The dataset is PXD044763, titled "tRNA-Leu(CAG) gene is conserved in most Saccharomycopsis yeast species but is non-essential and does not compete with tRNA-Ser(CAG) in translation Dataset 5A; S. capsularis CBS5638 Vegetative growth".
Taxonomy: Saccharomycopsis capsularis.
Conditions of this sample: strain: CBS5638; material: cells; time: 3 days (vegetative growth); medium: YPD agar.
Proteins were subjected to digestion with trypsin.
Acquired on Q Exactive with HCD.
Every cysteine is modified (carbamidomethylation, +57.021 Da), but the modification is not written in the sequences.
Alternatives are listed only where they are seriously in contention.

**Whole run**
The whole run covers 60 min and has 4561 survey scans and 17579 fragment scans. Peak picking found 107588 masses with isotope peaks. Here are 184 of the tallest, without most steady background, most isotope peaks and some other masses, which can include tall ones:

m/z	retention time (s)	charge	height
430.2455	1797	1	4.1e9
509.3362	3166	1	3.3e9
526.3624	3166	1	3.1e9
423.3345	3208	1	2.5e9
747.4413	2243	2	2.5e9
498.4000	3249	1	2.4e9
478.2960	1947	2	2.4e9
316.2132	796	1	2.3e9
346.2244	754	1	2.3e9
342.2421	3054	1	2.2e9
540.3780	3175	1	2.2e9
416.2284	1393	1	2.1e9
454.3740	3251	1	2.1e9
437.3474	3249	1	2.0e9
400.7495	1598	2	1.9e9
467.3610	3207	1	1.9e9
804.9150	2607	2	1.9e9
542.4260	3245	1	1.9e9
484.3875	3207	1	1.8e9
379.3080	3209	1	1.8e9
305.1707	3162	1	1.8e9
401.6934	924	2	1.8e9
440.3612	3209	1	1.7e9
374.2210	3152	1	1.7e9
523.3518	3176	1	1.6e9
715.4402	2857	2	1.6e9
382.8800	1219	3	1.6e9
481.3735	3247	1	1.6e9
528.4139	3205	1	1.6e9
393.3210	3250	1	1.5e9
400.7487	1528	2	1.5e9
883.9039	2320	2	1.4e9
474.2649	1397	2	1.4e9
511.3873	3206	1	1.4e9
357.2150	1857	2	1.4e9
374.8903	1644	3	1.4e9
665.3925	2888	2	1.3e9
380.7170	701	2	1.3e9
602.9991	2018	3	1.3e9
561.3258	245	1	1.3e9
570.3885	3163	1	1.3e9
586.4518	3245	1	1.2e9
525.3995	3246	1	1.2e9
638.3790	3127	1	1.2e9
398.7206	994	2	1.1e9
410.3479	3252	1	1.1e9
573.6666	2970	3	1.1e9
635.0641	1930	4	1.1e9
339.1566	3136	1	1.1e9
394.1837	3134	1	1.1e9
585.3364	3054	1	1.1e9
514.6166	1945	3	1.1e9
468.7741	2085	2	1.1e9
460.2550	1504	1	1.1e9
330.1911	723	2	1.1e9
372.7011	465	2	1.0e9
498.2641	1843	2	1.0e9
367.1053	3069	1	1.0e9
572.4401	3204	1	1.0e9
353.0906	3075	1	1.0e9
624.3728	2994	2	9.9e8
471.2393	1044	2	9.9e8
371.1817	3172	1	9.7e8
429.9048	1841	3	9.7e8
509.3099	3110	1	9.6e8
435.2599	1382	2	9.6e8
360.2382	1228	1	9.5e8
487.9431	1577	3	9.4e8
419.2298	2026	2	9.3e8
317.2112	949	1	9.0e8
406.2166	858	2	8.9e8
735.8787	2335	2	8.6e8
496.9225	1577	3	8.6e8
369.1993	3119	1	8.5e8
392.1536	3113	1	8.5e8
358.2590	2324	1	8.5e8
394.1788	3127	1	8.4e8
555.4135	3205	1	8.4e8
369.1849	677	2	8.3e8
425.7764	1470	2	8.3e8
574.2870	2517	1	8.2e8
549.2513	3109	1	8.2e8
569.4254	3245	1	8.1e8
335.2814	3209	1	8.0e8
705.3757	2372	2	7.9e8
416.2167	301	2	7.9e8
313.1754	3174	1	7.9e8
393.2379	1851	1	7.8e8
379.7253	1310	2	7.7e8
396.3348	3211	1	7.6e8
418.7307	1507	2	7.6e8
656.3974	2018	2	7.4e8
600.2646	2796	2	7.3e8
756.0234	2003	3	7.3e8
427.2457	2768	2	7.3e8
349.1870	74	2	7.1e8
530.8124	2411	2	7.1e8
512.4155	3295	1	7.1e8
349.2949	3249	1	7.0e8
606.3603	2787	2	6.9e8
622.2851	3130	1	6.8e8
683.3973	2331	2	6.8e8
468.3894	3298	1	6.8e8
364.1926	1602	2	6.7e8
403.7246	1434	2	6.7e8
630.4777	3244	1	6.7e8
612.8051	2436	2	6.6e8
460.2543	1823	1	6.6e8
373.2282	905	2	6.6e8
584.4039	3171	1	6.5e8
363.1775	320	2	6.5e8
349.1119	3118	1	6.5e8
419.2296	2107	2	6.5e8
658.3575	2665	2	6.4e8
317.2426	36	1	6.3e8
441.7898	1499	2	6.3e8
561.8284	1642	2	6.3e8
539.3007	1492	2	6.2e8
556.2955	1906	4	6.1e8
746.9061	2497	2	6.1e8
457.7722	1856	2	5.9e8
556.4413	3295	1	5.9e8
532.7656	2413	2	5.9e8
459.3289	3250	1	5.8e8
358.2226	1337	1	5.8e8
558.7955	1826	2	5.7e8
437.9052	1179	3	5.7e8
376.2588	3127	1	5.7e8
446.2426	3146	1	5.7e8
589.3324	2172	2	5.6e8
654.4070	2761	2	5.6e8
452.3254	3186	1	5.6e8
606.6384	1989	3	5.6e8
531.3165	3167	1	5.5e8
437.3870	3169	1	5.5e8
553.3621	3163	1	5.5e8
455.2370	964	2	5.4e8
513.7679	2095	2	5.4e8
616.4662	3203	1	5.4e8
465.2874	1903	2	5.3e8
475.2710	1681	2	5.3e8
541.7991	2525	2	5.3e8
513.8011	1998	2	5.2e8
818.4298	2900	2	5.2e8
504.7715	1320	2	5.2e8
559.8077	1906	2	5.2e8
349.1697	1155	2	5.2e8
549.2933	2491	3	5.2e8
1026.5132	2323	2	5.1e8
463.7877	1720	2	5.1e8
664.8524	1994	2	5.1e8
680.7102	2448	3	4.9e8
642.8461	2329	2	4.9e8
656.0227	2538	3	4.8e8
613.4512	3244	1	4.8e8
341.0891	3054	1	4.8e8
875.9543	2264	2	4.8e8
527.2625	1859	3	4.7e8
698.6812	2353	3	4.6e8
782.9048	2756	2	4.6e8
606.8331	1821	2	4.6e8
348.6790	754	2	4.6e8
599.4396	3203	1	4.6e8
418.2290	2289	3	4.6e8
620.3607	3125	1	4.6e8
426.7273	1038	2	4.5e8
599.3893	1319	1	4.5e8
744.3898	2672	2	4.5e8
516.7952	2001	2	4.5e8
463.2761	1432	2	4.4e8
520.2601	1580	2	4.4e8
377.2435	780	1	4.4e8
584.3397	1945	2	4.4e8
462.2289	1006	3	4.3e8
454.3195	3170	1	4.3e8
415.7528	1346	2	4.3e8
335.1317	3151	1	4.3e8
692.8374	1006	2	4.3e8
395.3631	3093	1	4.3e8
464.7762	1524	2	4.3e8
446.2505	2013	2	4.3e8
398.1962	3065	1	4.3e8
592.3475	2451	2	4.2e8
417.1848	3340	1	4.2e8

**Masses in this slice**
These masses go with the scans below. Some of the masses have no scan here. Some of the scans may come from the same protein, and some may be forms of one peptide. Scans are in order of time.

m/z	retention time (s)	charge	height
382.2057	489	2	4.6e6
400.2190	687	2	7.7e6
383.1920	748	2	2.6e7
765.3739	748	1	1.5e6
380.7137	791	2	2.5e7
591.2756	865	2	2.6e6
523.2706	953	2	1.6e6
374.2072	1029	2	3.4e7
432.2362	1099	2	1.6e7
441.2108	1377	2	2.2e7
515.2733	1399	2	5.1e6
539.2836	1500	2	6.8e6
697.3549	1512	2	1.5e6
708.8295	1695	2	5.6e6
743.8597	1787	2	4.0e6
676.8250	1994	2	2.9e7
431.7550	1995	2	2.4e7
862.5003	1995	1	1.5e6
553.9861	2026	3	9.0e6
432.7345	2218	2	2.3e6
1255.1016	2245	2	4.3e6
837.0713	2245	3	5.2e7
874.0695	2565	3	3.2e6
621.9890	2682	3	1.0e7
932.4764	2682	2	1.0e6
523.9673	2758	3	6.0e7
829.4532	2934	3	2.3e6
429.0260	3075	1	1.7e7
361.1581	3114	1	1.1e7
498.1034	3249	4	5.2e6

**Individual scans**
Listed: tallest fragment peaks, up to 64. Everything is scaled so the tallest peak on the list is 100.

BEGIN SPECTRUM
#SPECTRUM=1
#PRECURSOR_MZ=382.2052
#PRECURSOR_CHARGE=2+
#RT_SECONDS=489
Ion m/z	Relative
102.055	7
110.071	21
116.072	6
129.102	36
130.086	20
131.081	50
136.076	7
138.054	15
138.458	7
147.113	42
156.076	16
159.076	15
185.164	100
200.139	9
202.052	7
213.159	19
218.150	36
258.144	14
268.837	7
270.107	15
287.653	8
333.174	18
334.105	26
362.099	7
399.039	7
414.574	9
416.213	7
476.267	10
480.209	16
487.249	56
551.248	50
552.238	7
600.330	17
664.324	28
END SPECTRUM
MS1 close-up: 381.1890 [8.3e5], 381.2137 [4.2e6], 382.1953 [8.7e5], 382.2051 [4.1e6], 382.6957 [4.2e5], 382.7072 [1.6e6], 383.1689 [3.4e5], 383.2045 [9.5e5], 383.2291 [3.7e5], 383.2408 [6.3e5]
Fragment annotation: y1 = 147.113; y2 = 218.150; y3 = 333.174; y4 = 480.209; y5 = 551.248; y6 = 664.324; b2 = 213.159; y1-H2O = 129.102; y1-NH3 = 130.086; y2-H2O = 200.139; y4-CH4SO = 416.213; y5-CH4SO = 487.249; y6-CH4SO = 600.330; a2 = 185.164; int(AM[Oxidation]D) = 334.105
Ranking:
1) VLAM[Oxidation]DAK - 99%
From: Succinate--CoA ligase [ADP-forming] subunit beta, mitochondrial (DASC09_016000, A0AAV5QIG4, Saccharomycopsis crataegensis)

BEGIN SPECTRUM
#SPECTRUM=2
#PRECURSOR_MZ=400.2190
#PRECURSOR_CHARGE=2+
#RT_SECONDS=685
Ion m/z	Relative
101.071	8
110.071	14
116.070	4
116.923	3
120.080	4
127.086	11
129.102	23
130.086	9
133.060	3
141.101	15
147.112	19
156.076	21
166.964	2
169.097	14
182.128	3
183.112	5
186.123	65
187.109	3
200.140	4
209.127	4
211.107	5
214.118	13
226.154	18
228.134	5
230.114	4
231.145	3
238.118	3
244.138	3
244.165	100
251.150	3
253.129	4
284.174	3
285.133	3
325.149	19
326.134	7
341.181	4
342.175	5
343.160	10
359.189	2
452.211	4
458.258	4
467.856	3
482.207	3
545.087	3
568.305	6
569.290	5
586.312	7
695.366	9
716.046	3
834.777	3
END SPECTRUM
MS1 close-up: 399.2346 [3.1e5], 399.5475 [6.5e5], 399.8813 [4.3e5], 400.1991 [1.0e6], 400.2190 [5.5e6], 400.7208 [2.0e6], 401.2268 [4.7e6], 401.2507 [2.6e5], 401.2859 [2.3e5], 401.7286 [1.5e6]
Fragment annotation: y1 = 147.112; y2 = 244.165; y3 = 359.189; y4 = 458.258; y5 = 586.312; b2 = 214.118; b3 = 342.175; y1-H2O = 129.102; y1-NH3 = 130.086; y2-H2O = 226.154; y3-H2O = 341.181; y5-H2O = 568.305; y5-NH3 = 569.290; b3-NH3 = 325.149; a2 = 186.123; int(VQ-CO) = 200.140; int(VQ) = 228.134; int(QVD) = 343.160; Imm-Q = 101.071
Ranking:
1) NVQVDPK - 99%
From: Vacuolar protein sorting-associated protein 1 (DASC09_013730, A0AAV5QIS5, Saccharomycopsis crataegensis)

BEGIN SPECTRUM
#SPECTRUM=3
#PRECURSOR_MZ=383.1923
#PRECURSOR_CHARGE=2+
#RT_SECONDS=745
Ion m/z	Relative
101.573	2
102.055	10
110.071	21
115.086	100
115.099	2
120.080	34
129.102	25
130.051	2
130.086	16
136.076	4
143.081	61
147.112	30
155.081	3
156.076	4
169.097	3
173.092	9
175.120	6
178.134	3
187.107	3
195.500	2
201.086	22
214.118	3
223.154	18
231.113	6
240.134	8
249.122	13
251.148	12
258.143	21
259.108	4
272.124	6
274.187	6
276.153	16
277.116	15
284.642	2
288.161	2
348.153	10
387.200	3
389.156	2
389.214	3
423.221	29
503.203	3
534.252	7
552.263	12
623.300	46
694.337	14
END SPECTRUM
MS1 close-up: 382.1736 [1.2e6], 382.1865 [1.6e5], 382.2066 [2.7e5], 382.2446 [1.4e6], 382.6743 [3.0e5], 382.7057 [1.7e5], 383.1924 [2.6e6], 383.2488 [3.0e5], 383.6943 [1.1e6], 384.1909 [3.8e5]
Fragment annotation: y1 = 147.112; y2 = 276.153; y3 = 423.221; y4 = 552.263; y5 = 623.300; y6 = 694.337; b2 = 143.081; b3 = 214.118; y1-H2O = 129.102; y1-NH3 = 130.086; y2-H2O = 258.143; y4-H2O = 534.252; a2 = 115.086; int(AE-CO) = 173.092; int(AE) = 201.086; int(EF-CO) = 249.122; int(EF-H2O) = 259.108; int(AAE) = 272.124; int(EF) = 277.116; int(AEF) = 348.153; Imm-E = 102.055; Imm-F = 120.080
Ranking:
1) AAAEFEK - 99%
From: Hsp90 cochaperone (DASC09_022800, A0AAV5QKT6, Saccharomycopsis crataegensis)

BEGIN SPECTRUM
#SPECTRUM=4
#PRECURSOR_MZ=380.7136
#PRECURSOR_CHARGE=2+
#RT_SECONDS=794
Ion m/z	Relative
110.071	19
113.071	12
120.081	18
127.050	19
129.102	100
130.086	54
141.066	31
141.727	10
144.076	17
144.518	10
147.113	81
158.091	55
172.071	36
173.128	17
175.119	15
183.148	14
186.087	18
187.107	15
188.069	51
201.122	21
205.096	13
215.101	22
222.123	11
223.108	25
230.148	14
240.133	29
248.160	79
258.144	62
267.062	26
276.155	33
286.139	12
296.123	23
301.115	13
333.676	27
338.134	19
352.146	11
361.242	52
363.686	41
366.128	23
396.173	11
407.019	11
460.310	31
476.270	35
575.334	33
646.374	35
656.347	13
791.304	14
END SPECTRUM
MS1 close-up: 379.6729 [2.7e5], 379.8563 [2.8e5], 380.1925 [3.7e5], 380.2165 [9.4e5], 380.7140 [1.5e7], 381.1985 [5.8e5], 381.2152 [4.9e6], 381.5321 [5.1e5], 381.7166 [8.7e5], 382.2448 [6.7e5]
Fragment annotation: y1 = 147.113; y2 = 248.160; y3 = 361.242; y4 = 460.310; y5 = 575.334; y6 = 646.374; b2 = 186.087; b3 = 301.115; y1-H2O = 129.102; y1-NH3 = 130.086; y2-H2O = 230.148; a2 = 158.091; int(ADV) = 286.139
Ranking:
1) NADVLTK - 99%
From: Hsp90 cochaperone (DASC09_022800, A0AAV5QKT6, Saccharomycopsis crataegensis)

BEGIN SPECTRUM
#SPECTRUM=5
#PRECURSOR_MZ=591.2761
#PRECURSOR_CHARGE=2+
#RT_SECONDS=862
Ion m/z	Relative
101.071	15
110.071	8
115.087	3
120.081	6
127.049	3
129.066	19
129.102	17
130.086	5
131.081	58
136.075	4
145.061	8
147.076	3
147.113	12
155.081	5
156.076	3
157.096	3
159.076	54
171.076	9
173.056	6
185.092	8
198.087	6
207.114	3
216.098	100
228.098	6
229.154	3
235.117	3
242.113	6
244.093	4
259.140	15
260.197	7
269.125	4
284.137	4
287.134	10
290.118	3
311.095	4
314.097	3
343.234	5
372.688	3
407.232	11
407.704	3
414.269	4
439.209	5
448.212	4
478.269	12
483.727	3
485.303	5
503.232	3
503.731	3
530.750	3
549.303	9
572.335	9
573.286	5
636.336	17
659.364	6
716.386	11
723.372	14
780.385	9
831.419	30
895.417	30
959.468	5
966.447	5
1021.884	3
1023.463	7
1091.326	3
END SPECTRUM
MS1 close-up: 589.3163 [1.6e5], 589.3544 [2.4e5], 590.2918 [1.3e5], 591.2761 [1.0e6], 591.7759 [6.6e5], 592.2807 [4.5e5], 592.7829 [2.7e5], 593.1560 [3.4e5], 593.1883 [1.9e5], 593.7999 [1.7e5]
Fragment annotation: y1 = 147.113; y2 = 260.197; y3 = 407.232; y4 = 478.269; y5 = 549.303; y6 = 636.336; y7 = 723.372; y8 = 780.385; y9 = 895.417; y9^2+ = 448.212; y10 = 966.447; y10^2+ = 483.727; y11 = 1023.463; b2 = 159.076; b3 = 216.098; b4 = 287.134; y1-H2O = 129.102; y1-NH3 = 130.086; y3-CH4SO = 343.234; y4-CH4SO = 414.269; y6-CH4SO = 572.335; y9-CH4SO = 831.419; y9-H2O^2+ = 439.209; y11-H2O^2+ = 503.232; y11-NH3^2+ = 503.731; b3-H2O = 198.087; b4-H2O = 269.125; a2 = 131.081; a4 = 259.140; int(AG-CO) = 101.071; int(GS-H2O) = 127.049; int(AG) = 129.066; int(GS) = 145.061; int(N[Deamidated]G) = 173.056; int(GAN[Deamidated]) = 244.093; int(AAM[Oxidation]) = 290.118
Ranking:
1) SAGAN[Deamidated]GSSAAM[Oxidation]LK - 99%
From: Protein transport protein Sec61 subunit beta (DASC09_053300, A0AAV5QSV8, Saccharomycopsis crataegensis)

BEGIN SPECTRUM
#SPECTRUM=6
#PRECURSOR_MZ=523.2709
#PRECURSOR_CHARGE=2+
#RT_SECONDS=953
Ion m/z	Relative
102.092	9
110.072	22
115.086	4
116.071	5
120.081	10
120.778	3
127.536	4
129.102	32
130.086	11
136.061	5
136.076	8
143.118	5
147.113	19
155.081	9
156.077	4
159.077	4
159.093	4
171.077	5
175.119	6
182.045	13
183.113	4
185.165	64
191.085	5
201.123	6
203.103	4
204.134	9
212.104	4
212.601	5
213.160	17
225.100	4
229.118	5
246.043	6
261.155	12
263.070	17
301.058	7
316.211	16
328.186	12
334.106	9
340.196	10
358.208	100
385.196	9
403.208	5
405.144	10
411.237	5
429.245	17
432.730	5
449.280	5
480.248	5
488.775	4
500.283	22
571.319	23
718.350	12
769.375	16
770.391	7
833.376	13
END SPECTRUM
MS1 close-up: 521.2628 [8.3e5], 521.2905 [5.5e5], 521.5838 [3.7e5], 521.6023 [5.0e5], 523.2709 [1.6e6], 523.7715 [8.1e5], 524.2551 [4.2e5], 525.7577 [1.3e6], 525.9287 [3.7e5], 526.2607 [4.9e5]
Fragment annotation: y1 = 147.113; y2 = 204.134; y3 = 261.155; y4 = 358.208; y5 = 429.245; y6 = 500.283; y7 = 571.319; y8 = 718.350; y9 = 833.376; b2 = 213.160; b3 = 328.186; y1-H2O = 129.102; y1-NH3 = 130.086; y4-H2O = 340.196; a2 = 185.165; int(PG) = 155.081; int(LD-CO) = 201.123; int(PGG) = 212.104; int(LD) = 229.118; int(DM[Oxidation]) = 263.070; int(DM[Oxidation]A) = 334.106; int(DM[Oxidation]AA) = 405.144
Ranking:
1) VLDM[Oxidation]AAAPGGK - 99%
From: Nucleolar protein 2 (DASC09_056310, A0AAV5QTS0, Saccharomycopsis crataegensis)

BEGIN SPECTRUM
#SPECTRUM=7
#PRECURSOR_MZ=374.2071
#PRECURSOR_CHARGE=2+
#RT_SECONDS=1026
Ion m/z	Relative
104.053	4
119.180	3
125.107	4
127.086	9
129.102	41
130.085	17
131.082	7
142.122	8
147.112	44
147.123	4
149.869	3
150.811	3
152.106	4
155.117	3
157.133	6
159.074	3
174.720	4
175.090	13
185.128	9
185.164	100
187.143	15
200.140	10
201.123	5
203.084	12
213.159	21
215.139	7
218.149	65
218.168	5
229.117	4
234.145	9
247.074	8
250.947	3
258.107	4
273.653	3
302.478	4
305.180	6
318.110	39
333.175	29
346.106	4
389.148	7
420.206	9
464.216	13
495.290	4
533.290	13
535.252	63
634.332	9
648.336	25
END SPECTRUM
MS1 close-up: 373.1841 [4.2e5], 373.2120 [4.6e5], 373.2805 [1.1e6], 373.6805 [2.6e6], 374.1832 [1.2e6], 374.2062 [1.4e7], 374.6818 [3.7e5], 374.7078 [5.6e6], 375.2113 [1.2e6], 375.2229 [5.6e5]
Compared with scan 1, this peptide measures about 16.00 Da lighter. The peaks in common include that scan's b2, y1, y2 and y3. Moved by the same mass: that scan's y4 to 464.216, y5 to 535.252, y6 to 648.336.
Fragment annotation: y1 = 147.112; y2 = 218.149; y3 = 333.175; y4 = 464.216; y5 = 535.252; y6 = 648.336; b2 = 213.159; y1-H2O = 129.102; y1-NH3 = 130.085; y2-H2O = 200.140; y2-NH3 = 201.123; a2 = 185.164; int(LA-CO) = 157.133; int(AM-CO) = 175.090; int(LA) = 185.128; int(AM) = 203.084; int(MD) = 247.074; int(AMD) = 318.110; int(AMDA) = 389.148; Imm-M = 104.053
Ranking:
1) VLAMDAK - 99%
From: Succinate--CoA ligase [ADP-forming] subunit beta, mitochondrial (DASC09_016000, A0AAV5QIG4, Saccharomycopsis crataegensis)

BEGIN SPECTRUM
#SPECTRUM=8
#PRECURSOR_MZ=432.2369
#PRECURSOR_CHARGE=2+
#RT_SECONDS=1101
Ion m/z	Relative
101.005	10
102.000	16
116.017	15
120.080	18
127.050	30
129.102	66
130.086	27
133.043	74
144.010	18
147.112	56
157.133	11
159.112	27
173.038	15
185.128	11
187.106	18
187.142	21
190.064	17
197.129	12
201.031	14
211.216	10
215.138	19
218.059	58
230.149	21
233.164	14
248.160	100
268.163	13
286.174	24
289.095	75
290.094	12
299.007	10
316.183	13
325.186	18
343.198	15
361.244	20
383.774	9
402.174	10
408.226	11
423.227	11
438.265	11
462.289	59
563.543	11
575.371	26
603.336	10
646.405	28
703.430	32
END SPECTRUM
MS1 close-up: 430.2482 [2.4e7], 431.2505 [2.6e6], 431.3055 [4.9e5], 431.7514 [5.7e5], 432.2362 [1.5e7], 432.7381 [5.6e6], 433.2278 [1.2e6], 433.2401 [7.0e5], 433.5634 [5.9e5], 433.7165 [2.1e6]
Fragment annotation: y1 = 147.112; y2 = 248.160; y3 = 361.244; y4 = 462.289; y5 = 575.371; y6 = 646.405; y7 = 703.430; b2 = 218.059; b3 = 289.095; b4 = 402.174; y1-H2O = 129.102; y1-NH3 = 130.086; y2-H2O = 230.149; a1 = 133.043; a2 = 190.064; prec-H2O^2+ = 423.227; int(AI-CO) = 157.133; int(AI) = 185.128; int(IT-CO) = 187.142; int(IT-H2O) = 197.129; int(IT) = 215.138; int(AIT-H2O) = 268.163; int(AIT) = 286.174; int(TIT) = 316.183; int(GAIT) = 343.198
Ranking:
1) CGAITITK - 99%
From: Chaperone ATPase (DASC09_038760, A0AAV5QPB2, Saccharomycopsis crataegensis)

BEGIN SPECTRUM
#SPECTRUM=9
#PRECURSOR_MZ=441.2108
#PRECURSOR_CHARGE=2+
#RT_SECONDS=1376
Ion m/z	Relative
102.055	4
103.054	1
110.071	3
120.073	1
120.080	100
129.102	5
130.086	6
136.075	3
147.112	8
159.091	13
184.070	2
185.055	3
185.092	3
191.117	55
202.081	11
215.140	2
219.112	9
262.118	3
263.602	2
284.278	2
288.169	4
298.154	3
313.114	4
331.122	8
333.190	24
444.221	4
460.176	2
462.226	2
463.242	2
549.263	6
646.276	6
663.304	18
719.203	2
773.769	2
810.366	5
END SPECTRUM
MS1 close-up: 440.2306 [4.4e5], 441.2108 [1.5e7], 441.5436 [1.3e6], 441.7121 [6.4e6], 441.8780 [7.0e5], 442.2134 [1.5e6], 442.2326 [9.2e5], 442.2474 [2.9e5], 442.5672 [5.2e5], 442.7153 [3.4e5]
Fragment annotation: y1 = 147.112; y2 = 333.190; y3 = 462.226; y4 = 549.263; y5 = 663.304; y6 = 810.366; b2 = 219.112; y1-H2O = 129.102; y1-NH3 = 130.086; y3-H2O = 444.221; y5-NH3 = 646.276; a2 = 191.117; int(NS-H2O) = 184.070; int(NS) = 202.081; int(FN) = 262.118; int(NSE-H2O) = 313.114; int(NSE) = 331.122; Imm-E = 102.055; Imm-F = 120.080; Imm-W = 159.091
Ranking:
1) AFNSEWK - 99%
From: Aldehyde dehydrogenase (NAD(P)(+)) (DASC09_052760, A0AAV5QTT3, Saccharomycopsis crataegensis)

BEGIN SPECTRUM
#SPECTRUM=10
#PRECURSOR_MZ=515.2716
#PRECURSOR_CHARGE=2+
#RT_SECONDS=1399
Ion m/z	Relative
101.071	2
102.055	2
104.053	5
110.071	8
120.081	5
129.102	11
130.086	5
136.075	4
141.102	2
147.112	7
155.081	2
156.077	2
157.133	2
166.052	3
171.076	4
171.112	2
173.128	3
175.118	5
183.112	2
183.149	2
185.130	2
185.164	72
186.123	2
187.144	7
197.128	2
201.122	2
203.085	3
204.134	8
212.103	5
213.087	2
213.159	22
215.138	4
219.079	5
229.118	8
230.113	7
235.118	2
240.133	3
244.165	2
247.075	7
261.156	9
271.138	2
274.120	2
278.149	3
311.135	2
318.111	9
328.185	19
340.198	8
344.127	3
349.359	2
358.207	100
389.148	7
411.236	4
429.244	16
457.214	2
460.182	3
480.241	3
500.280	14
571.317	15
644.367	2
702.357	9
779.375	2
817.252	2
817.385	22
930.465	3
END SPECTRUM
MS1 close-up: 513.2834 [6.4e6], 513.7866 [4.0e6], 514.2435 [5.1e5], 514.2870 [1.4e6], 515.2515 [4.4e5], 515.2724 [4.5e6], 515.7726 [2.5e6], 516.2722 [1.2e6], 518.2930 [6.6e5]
Relative to scan 6, the neutral mass is about 16.00 Da lighter. The peaks in common include scan 6's b3, y1, y2, y3, y4, y5, y6 and y7. Moved by the same mass: scan 6's y8 to 702.357, y9 to 817.385.
Fragment annotation: y1 = 147.112; y2 = 204.134; y3 = 261.156; y4 = 358.207; y5 = 429.244; y6 = 500.280; y7 = 571.317; y8 = 702.357; y9 = 817.385; y10 = 930.465; b2 = 213.159; b3 = 328.185; y1-H2O = 129.102; y1-NH3 = 130.086; y2-H2O = 186.123; y4-H2O = 340.198; a2 = 185.164; int(PG) = 155.081; int(LD-CO) = 201.122; int(MA) = 203.085; int(PGG) = 212.103; int(DM-CO) = 219.079; int(LD) = 229.118; int(AAP) = 240.133; int(DM) = 247.075; int(MAA) = 274.120; int(DMA) = 318.111; int(DMAA) = 389.148; Imm-M = 104.053
Ranking:
1) VLDMAAAPGGK - 99%
From: Nucleolar protein 2 (DASC09_056310, A0AAV5QTS0, Saccharomycopsis crataegensis)

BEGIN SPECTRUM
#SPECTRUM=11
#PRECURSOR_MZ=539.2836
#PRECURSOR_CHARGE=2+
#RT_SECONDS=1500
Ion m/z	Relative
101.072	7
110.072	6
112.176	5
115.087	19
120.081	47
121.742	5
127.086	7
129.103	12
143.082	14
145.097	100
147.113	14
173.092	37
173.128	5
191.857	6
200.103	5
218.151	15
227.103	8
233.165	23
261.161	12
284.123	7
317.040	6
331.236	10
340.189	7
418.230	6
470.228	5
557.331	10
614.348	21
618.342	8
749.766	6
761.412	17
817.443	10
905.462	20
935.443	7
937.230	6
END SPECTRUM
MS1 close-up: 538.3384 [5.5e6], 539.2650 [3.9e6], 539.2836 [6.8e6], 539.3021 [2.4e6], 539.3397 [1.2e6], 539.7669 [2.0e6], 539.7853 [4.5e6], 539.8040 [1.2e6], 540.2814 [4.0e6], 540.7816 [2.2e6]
Fragment annotation: y1 = 147.113; y2 = 218.151; y3 = 331.236; y5 = 557.331; y6 = 614.348; y7 = 761.412; y9 = 905.462; b2 = 173.092; y1-H2O = 129.103; a2 = 145.097; int(PE) = 227.103; int(GPE) = 284.123; int(PEL) = 340.189; Imm-F = 120.081
Ranking:
1) TAGSFGPELAK - 99%
From: Lipid-binding protein (DASC09_013650, A0AAV5QI27, Saccharomycopsis crataegensis)

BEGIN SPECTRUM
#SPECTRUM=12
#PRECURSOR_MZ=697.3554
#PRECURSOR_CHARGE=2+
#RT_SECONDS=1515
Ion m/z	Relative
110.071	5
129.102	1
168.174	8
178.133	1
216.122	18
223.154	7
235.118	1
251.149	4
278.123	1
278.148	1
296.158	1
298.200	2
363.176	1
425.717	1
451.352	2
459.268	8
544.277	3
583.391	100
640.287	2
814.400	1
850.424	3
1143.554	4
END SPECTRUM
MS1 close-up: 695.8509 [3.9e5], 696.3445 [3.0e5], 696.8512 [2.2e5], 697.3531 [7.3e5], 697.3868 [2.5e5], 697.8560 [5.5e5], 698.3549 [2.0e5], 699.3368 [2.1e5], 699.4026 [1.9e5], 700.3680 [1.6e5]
Fragment annotation: y7 = 814.400; y10 = 1143.554; b2 = 251.149; a2 = 223.154; Imm-H = 110.071
Ranking:
1) HITIDNPELEGR - 60%
2) anything else - 40%
From: M-AAA protease subunit (DASC09_030380, A0AAV5QNH4, Saccharomycopsis crataegensis), if the peptide is right

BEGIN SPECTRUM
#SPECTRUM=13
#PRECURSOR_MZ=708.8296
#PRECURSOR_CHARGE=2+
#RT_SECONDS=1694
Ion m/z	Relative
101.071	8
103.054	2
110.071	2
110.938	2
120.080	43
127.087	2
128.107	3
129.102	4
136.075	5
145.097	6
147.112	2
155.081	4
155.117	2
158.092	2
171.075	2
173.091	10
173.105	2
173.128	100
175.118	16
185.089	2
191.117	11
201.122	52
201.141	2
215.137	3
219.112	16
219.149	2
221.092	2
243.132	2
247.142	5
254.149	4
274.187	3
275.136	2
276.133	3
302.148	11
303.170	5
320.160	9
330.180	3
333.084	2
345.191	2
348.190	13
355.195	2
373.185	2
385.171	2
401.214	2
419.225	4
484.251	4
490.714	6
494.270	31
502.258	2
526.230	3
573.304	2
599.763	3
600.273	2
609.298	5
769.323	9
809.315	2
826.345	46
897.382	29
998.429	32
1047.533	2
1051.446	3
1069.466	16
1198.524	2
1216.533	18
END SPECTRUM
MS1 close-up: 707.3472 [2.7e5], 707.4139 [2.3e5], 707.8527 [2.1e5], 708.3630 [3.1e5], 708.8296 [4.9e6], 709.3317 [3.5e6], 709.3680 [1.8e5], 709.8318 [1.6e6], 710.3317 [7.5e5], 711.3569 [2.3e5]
Fragment annotation: none made
Ranking: unassigned

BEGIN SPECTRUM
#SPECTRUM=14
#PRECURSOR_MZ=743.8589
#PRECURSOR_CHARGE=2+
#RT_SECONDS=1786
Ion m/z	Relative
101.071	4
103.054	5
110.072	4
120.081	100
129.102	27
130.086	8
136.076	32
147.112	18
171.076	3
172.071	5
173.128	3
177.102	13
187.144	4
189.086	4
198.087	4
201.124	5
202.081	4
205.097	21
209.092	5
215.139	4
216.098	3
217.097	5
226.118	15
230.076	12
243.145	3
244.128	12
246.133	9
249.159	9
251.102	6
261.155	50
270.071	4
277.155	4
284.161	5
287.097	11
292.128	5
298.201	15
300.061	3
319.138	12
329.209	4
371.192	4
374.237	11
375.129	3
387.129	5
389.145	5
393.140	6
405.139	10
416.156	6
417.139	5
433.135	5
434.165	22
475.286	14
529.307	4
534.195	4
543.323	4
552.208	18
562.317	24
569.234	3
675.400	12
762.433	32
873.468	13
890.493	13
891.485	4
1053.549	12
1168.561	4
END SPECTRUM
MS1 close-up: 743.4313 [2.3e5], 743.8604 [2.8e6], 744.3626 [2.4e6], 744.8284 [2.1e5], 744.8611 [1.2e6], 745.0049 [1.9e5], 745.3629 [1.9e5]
Fragment annotation: y1 = 147.112; y2 = 261.155; y3 = 374.237; y9 = 1053.549; y10 = 1168.561; b2 = 205.097; b3 = 319.138; b4 = 434.165; y1-H2O = 129.102; y1-NH3 = 130.086; y2-H2O = 243.145; y2-NH3 = 244.128; b4-H2O = 416.156; b4-NH3 = 417.139; a2 = 177.102; int(GN) = 172.071; int(ND-CO) = 202.081; int(ND) = 230.076; int(GND) = 287.097; int(YQ) = 292.128; int(NDY) = 393.140; Imm-Q = 101.071; Imm-F = 120.081; Imm-Y = 136.076
Ranking:
1) FGNDYQVMSAINK - 90%
From: Sap190 protein (DASC09_005860, A0AAV5QEV3, Saccharomycopsis crataegensis)

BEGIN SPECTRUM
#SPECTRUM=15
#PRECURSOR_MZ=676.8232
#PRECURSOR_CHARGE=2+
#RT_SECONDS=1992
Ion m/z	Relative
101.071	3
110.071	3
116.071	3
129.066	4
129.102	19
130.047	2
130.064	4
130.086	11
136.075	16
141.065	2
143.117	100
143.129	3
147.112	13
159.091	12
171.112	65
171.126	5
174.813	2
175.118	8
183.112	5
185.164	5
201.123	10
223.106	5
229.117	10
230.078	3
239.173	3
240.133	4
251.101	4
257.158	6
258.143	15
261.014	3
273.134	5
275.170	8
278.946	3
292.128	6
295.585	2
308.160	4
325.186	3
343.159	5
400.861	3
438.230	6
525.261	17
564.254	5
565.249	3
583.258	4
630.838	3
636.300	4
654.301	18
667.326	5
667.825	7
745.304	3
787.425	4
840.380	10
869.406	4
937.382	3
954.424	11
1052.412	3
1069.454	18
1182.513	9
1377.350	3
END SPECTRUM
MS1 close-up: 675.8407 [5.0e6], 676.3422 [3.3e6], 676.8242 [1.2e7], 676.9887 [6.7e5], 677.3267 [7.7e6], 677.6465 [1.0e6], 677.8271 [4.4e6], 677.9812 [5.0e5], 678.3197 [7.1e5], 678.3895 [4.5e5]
Fragment annotation: none made
Ranking: unknown

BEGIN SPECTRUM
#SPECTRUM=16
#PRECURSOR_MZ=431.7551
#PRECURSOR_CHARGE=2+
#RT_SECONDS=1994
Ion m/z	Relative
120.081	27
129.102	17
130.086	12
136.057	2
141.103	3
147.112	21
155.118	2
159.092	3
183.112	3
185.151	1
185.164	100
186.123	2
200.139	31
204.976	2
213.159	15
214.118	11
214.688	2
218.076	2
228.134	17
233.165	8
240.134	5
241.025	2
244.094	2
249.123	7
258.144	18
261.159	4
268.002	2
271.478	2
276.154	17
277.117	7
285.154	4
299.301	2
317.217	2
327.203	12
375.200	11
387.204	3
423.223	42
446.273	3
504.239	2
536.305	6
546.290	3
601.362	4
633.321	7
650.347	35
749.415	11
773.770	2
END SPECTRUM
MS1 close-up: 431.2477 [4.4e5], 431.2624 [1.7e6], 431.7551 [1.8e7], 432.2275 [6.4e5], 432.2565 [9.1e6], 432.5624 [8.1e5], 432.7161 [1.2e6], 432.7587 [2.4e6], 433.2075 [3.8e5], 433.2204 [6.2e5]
Fragment annotation: y1 = 147.112; y2 = 276.154; y3 = 423.223; y4 = 536.305; y5 = 650.347; y6 = 749.415; b2 = 213.159; b3 = 327.203; y1-H2O = 129.102; y1-NH3 = 130.086; y2-H2O = 258.144; y5-NH3 = 633.321; a2 = 185.164; int(VN-CO) = 186.123; int(NI-CO) = 200.139; int(VN) = 214.118; int(NI) = 228.134; int(IF-CO) = 233.165; int(FE-CO) = 249.123; int(IF) = 261.159; int(FE) = 277.117; int(NIF) = 375.200; int(NIFE) = 504.239; Imm-F = 120.081
Ranking:
1) LVNIFEK - 99%
From: 26S proteasome regulatory subunit RPN2 (DASC09_049880, A0AAV5QU54, Saccharomycopsis crataegensis)

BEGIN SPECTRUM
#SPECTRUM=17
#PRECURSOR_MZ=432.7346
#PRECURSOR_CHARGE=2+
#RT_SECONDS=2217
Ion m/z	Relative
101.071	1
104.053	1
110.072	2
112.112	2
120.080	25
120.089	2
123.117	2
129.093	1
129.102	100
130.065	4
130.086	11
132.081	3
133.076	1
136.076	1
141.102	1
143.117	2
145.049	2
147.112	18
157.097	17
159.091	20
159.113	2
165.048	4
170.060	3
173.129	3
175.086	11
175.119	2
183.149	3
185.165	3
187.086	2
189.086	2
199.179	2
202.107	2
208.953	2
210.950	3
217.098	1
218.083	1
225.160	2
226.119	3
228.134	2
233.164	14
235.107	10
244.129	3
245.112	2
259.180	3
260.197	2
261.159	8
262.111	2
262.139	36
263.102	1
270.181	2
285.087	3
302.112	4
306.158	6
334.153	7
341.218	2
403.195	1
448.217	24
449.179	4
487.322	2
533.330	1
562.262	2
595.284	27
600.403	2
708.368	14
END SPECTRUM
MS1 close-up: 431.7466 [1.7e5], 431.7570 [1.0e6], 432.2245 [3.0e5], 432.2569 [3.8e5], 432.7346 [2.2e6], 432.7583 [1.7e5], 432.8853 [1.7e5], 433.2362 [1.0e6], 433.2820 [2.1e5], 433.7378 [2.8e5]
Fragment annotation: y1 = 147.112; y2 = 262.139; y3 = 448.217; y4 = 595.284; y5 = 708.368; b2 = 157.097; b3 = 270.181; y1-NH3 = 130.086; y2-H2O = 244.129; y2-NH3 = 245.112; a2 = 129.102; int(IF-CO) = 233.164; int(IF) = 261.159; int(WD) = 302.112; int(FW-CO) = 306.158; int(FW) = 334.153; int(FWD) = 449.179; int(IFWD) = 562.262; Imm-F = 120.080; Imm-W = 159.091
Ranking:
1) GVIFWDK - 95%
From: Chromatin-silencing transcriptional regulator (DASC09_046740, A0AAV5QS95, Saccharomycopsis crataegensis)

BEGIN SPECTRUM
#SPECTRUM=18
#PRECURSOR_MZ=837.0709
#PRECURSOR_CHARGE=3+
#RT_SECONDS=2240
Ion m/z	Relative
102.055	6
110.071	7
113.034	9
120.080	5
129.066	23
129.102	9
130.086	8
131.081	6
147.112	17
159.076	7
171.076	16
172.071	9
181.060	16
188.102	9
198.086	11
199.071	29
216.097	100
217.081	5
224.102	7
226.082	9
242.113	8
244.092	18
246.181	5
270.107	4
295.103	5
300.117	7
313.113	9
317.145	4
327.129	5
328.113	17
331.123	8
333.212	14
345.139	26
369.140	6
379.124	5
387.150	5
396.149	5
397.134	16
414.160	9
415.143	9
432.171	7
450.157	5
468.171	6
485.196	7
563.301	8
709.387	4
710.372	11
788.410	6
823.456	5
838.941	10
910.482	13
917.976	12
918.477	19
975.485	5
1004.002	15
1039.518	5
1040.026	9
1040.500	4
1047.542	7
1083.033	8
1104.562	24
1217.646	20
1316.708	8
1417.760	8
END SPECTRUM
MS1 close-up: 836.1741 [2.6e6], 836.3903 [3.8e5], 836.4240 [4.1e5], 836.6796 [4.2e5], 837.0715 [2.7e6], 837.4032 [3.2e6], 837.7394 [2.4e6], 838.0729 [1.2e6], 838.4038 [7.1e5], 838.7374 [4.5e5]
Fragment annotation: y1 = 147.112; y2 = 246.181; y3 = 333.212; y5 = 563.301; y6 = 710.372; y7 = 823.456; y8 = 910.482; y9 = 1047.542; y10 = 1104.562; y11 = 1217.646; y12 = 1316.708; y13 = 1417.760; y13^2+ = 709.387; y15^2+ = 788.410; y16^2+ = 838.941; y18^2+ = 917.976; y19^2+ = 975.485; y20^2+ = 1004.002; y21^2+ = 1039.518; y22^2+ = 1083.033; b2 = 216.097; b3 = 345.139; b4 = 432.171; y1-H2O = 129.102; y1-NH3 = 130.086; b2-H2O = 198.086; b2-NH3 = 199.071; b3-H2O = 327.129; b3-NH3 = 328.113; b4-H2O = 414.160; b4-NH3 = 415.143; b5-H2O = 485.196; a2 = 188.102; a3 = 317.145; int(AG) = 129.066; int(SA-CO) = 131.081; int(SA) = 159.076; int(ES) = 217.081; int(NE-H2O) = 226.082; int(NE) = 244.092; int(NES-H2O) = 313.113; int(NES) = 331.123; Imm-E = 102.055; Imm-H = 110.071; Imm-F = 120.080; y18^2+ 13C = 918.477; y21^2+ 13C = 1040.026
Ranking:
1) TNESAGDGTTSATVLGHSIFTESVK - 99%
From: Chaperone ATPase (DASC09_038760, A0AAV5QPB2, Saccharomycopsis crataegensis)

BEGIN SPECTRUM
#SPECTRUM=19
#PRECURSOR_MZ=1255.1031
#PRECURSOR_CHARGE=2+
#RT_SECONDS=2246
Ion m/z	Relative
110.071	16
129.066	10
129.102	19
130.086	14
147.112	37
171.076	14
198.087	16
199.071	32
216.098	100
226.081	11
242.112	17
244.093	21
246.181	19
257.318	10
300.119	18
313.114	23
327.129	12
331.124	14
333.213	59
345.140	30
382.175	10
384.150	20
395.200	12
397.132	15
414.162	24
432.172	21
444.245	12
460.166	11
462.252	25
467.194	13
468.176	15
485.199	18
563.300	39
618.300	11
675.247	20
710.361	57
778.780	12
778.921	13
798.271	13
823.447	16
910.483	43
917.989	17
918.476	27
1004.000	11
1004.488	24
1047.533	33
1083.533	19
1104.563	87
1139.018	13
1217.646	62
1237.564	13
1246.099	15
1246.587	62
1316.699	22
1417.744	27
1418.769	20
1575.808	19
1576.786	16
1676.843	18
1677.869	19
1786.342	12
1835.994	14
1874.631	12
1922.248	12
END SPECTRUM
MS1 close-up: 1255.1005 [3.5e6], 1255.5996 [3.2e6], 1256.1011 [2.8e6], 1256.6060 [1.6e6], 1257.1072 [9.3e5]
Same neutral mass as scan 18, in a different charge state and at about the same time. Recurring here: that scan's y8, y9, y10, y11, y12, y13, y18^2+ and y20^2+.
Fragment annotation: y1 = 147.112; y2 = 246.181; y3 = 333.213; y4 = 462.252; y5 = 563.300; y6 = 710.361; y7 = 823.447; y8 = 910.483; y9 = 1047.533; y10 = 1104.563; y11 = 1217.646; y12 = 1316.699; y13 = 1417.744; y15 = 1575.808; y18^2+ = 917.989; y20^2+ = 1004.000; b2 = 216.098; b3 = 345.140; b4 = 432.172; b7 = 675.247; y1-H2O = 129.102; y1-NH3 = 130.086; y4-H2O = 444.245; b2-H2O = 198.087; b2-NH3 = 199.071; b3-H2O = 327.129; b4-H2O = 414.162; b5-H2O = 485.199; prec-H2O^2+ = 1246.099; prec-NH3^2+ = 1246.587; int(AG) = 129.066; int(NE-H2O) = 226.081; int(NE) = 244.093; int(NES-H2O) = 313.114; int(NES) = 331.124; int(LGHS) = 395.200; Imm-H = 110.071
Ranking:
1) TNESAGDGTTSATVLGHSIFTESVK - 99%
From: Chaperone ATPase (DASC09_038760, A0AAV5QPB2, Saccharomycopsis crataegensis)

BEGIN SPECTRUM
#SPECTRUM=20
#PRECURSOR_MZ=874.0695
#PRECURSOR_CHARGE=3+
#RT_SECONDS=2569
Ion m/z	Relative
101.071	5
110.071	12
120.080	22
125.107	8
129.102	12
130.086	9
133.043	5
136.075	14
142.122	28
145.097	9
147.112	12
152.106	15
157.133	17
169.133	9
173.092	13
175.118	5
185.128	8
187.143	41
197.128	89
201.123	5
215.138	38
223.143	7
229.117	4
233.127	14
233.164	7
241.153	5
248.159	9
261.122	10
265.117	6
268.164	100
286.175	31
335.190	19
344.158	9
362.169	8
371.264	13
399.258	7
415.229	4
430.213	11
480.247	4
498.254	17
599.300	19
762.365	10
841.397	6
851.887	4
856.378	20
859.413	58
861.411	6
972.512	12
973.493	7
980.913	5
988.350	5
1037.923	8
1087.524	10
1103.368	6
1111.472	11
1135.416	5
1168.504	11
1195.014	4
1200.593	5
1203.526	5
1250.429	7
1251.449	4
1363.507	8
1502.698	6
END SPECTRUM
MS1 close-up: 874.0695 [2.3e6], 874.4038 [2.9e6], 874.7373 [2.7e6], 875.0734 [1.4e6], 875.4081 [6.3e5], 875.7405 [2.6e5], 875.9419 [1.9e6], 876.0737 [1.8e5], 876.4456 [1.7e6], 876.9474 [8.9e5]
Fragment annotation: y1 = 147.112; y2 = 248.159; y3 = 335.190; y4 = 498.254; y5 = 599.300; y6 = 762.365; y7 = 859.413; y7^2+ = 430.213; y9 = 1087.524; y10 = 1200.593; y19^2+ = 1111.472; y21^2+ = 1203.526; b2 = 215.138; b3 = 286.175; b4 = 399.258; y1-H2O = 129.102; y1-NH3 = 130.086; y4-H2O = 480.247; y7-H2O = 841.397; y21-NH3^2+ = 1195.014; b2-H2O = 197.128; b3-H2O = 268.164; a2 = 187.143; a4 = 371.264; int(TA-CO) = 145.097; int(AL-CO) = 157.133; int(TA) = 173.092; int(AL) = 185.128; int(LD-CO) = 201.123; int(LD) = 229.117; int(PY-CO) = 233.127; int(PY) = 261.122; int(YT) = 265.117; int(PYT-H2O) = 344.158; int(PYT) = 362.169; Imm-H = 110.071; Imm-F = 120.080; Imm-C(cam) = 133.043; Imm-Y = 136.075
Ranking:
1) LTALFDCCHSGSALDLPYTYSTK - 99%
From: Metacaspase-1 (DASC09_021320, A0AAV5QJS0, Saccharomycopsis crataegensis)

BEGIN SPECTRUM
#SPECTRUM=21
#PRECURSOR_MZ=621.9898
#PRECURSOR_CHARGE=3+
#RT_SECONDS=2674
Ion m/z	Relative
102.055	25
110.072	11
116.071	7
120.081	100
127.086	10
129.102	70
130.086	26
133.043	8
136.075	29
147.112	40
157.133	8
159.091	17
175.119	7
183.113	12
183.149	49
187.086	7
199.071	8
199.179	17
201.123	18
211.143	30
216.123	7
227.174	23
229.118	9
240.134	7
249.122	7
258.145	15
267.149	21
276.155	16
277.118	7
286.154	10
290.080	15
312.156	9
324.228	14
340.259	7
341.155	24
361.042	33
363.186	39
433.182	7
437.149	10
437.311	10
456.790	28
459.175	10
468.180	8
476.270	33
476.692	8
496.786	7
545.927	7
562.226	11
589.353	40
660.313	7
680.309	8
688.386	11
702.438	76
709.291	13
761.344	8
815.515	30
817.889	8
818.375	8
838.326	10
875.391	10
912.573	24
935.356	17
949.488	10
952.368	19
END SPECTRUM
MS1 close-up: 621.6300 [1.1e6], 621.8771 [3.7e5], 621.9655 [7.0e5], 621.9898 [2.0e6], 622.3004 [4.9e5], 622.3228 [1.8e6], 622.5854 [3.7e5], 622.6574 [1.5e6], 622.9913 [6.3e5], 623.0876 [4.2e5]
Fragment annotation: y1 = 147.112; y2 = 276.155; y3 = 363.186; y4 = 476.270; y5 = 589.353; y6 = 702.438; y7 = 815.515; y8 = 912.573; y8^2+ = 456.790; b7^2+ = 433.182; b8^2+ = 476.692; y1-H2O = 129.102; y1-NH3 = 130.086; y2-H2O = 258.145; b8-NH3 = 935.356; b8-NH3^2+ = 468.180; int(LS-H2O) = 183.113; int(PL-CO) = 183.149; int(LL-CO) = 199.179; int(LS) = 201.123; int(PL) = 211.143; int(LL) = 227.174; int(EF-CO) = 249.122; int(EF) = 277.118; int(CE) = 290.080; int(PLL) = 324.228; int(LLL) = 340.259; int(CEF) = 437.149; int(PLLL) = 437.311; Imm-E = 102.055; Imm-F = 120.081; Imm-C(cam) = 133.043
Ranking:
1) NGKCEFESPLLLLSEK - 99%
From: Chaperone ATPase (DASC09_038760, A0AAV5QPB2, Saccharomycopsis crataegensis)

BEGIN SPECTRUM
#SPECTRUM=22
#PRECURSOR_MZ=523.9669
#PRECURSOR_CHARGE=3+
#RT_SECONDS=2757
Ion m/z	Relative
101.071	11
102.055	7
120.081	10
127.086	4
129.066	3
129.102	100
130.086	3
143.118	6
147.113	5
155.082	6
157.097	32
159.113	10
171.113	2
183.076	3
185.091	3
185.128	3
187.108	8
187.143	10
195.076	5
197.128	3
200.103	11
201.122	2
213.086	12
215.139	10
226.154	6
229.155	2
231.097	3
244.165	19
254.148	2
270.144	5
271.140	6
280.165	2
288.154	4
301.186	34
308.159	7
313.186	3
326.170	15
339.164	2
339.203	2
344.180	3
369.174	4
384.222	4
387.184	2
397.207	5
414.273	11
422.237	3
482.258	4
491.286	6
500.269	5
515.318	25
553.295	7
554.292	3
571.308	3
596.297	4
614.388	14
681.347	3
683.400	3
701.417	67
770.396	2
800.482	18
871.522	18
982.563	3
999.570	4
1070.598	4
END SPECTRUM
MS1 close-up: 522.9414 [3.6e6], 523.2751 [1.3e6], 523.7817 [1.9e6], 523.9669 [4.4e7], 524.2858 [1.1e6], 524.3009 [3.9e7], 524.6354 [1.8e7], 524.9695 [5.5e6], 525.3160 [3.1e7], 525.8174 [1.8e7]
Fragment annotation: none made
Ranking: no peptide assigned

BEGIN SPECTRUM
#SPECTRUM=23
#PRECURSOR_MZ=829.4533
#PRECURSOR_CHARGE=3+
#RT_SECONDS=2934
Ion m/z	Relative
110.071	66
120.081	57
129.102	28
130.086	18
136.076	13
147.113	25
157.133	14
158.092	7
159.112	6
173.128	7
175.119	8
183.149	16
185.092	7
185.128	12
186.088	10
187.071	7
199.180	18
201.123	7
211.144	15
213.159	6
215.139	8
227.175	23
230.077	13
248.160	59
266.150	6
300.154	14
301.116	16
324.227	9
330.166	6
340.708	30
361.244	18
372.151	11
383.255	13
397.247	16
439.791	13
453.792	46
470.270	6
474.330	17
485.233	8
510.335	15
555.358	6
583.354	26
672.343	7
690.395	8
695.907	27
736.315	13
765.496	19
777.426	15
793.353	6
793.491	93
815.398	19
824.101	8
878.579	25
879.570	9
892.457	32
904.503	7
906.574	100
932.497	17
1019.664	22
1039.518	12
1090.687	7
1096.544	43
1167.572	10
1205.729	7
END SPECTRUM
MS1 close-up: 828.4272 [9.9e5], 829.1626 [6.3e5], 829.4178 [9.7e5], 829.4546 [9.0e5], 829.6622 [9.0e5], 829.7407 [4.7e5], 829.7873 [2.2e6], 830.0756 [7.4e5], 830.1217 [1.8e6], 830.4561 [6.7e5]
Fragment annotation: y1 = 147.113; y2 = 248.160; y3 = 361.244; y4 = 474.330; y6 = 690.395; y7 = 777.426; y8 = 892.457; y9 = 1039.518; y10 = 1096.544; y11 = 1167.572; b2 = 185.128; b4 = 470.270; b5 = 583.354; b6^2+ = 340.708; b7 = 793.491; b7^2+ = 397.247; b8 = 906.574; b8^2+ = 453.792; b9 = 1019.664; b9^2+ = 510.335; b10 = 1090.687; b11 = 1205.729; b13^2+ = 695.907; y1-H2O = 129.102; y1-NH3 = 130.086; a2 = 157.133; a5 = 555.358; a7 = 765.496; a8 = 878.579; int(NA-CO) = 158.092; int(LP-CO) = 183.149; int(NA) = 186.088; int(AD) = 187.071; int(II-CO) = 199.180; int(LP) = 211.144; int(IT) = 215.139; int(II) = 227.175; int(DN) = 230.077; int(LAD) = 300.154; int(LPI) = 324.227; int(SEL) = 330.166; int(ADNA) = 372.151; Imm-F = 120.081
Ranking:
1) ALRELPIILADNAGFDSSELITK - 99%
From: CCT-beta (DASC09_006810, A0AAV5QFC1, Saccharomycopsis crataegensis)

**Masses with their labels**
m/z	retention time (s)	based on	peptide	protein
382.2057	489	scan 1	VLAM[Oxidation]DAK	Succinate--CoA ligase [ADP-forming] subunit beta, mitochondrial (A0AAV5QIG4)
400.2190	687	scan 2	NVQVDPK	Vacuolar protein sorting-associated protein 1 (A0AAV5QIS5)
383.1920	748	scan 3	AAAEFEK	Hsp90 cochaperone (A0AAV5QKT6)
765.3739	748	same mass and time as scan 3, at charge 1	AAAEFEK	Hsp90 cochaperone (A0AAV5QKT6)
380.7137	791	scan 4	NADVLTK	Hsp90 cochaperone (A0AAV5QKT6)
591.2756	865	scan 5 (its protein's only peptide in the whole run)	SAGAN[Deamidated]GSSAAM[Oxidation]LK	Protein transport protein Sec61 subunit beta (A0AAV5QSV8) (rests on one peptide)
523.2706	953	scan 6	VLDM[Oxidation]AAAPGGK	Nucleolar protein 2 (A0AAV5QTS0)
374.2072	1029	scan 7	VLAMDAK	Succinate--CoA ligase [ADP-forming] subunit beta, mitochondrial (A0AAV5QIG4)
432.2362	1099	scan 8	CGAITITK	Chaperone ATPase (A0AAV5QPB2)
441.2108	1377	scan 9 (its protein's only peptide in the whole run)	AFNSEWK	Aldehyde dehydrogenase (NAD(P)(+)) (A0AAV5QTT3) (rests on one peptide)
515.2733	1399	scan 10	VLDMAAAPGGK	Nucleolar protein 2 (A0AAV5QTS0)
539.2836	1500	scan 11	TAGSFGPELAK	Lipid-binding protein (A0AAV5QI27)
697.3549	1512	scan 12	HITIDNPELEGR (uncertain)	M-AAA protease subunit (A0AAV5QNH4), if the peptide is right
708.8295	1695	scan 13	not assigned	-
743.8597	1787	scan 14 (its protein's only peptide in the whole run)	FGNDYQVMSAINK	Sap190 protein (A0AAV5QEV3) (rests on one peptide)
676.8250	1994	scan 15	not assigned	-
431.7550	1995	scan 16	LVNIFEK	26S proteasome regulatory subunit RPN2 (A0AAV5QU54)
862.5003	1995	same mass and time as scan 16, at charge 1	LVNIFEK	26S proteasome regulatory subunit RPN2 (A0AAV5QU54)
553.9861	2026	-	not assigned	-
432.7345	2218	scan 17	GVIFWDK	Chromatin-silencing transcriptional regulator (A0AAV5QS95)
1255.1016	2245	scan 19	TNESAGDGTTSATVLGHSIFTESVK	Chaperone ATPase (A0AAV5QPB2)
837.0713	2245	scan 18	TNESAGDGTTSATVLGHSIFTESVK	Chaperone ATPase (A0AAV5QPB2)
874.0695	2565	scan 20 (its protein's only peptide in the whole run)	LTALFDCCHSGSALDLPYTYSTK	Metacaspase-1 (A0AAV5QJS0) (rests on one peptide)
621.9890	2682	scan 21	NGKCEFESPLLLLSEK	Chaperone ATPase (A0AAV5QPB2)
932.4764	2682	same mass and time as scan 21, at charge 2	NGKCEFESPLLLLSEK	Chaperone ATPase (A0AAV5QPB2)
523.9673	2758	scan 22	not assigned	-
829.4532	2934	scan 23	ALRELPIILADNAGFDSSELITK	CCT-beta (A0AAV5QFC1)
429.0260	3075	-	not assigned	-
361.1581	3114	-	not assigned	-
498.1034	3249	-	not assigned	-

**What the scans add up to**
- Scans 3 and 4: 2 peptides of Hsp90 cochaperone (DASC09_022800, A0AAV5QKT6, Saccharomycopsis crataegensis). These scans cover residues 283-289 and 349-355 of its 568 residues.
- Scans 8, 18, 19 and 21: 3 peptides of Chaperone ATPase (DASC09_038760, A0AAV5QPB2, Saccharomycopsis crataegensis). These scans cover residues 102-126, 231-246 and 341-348 of its 571 residues.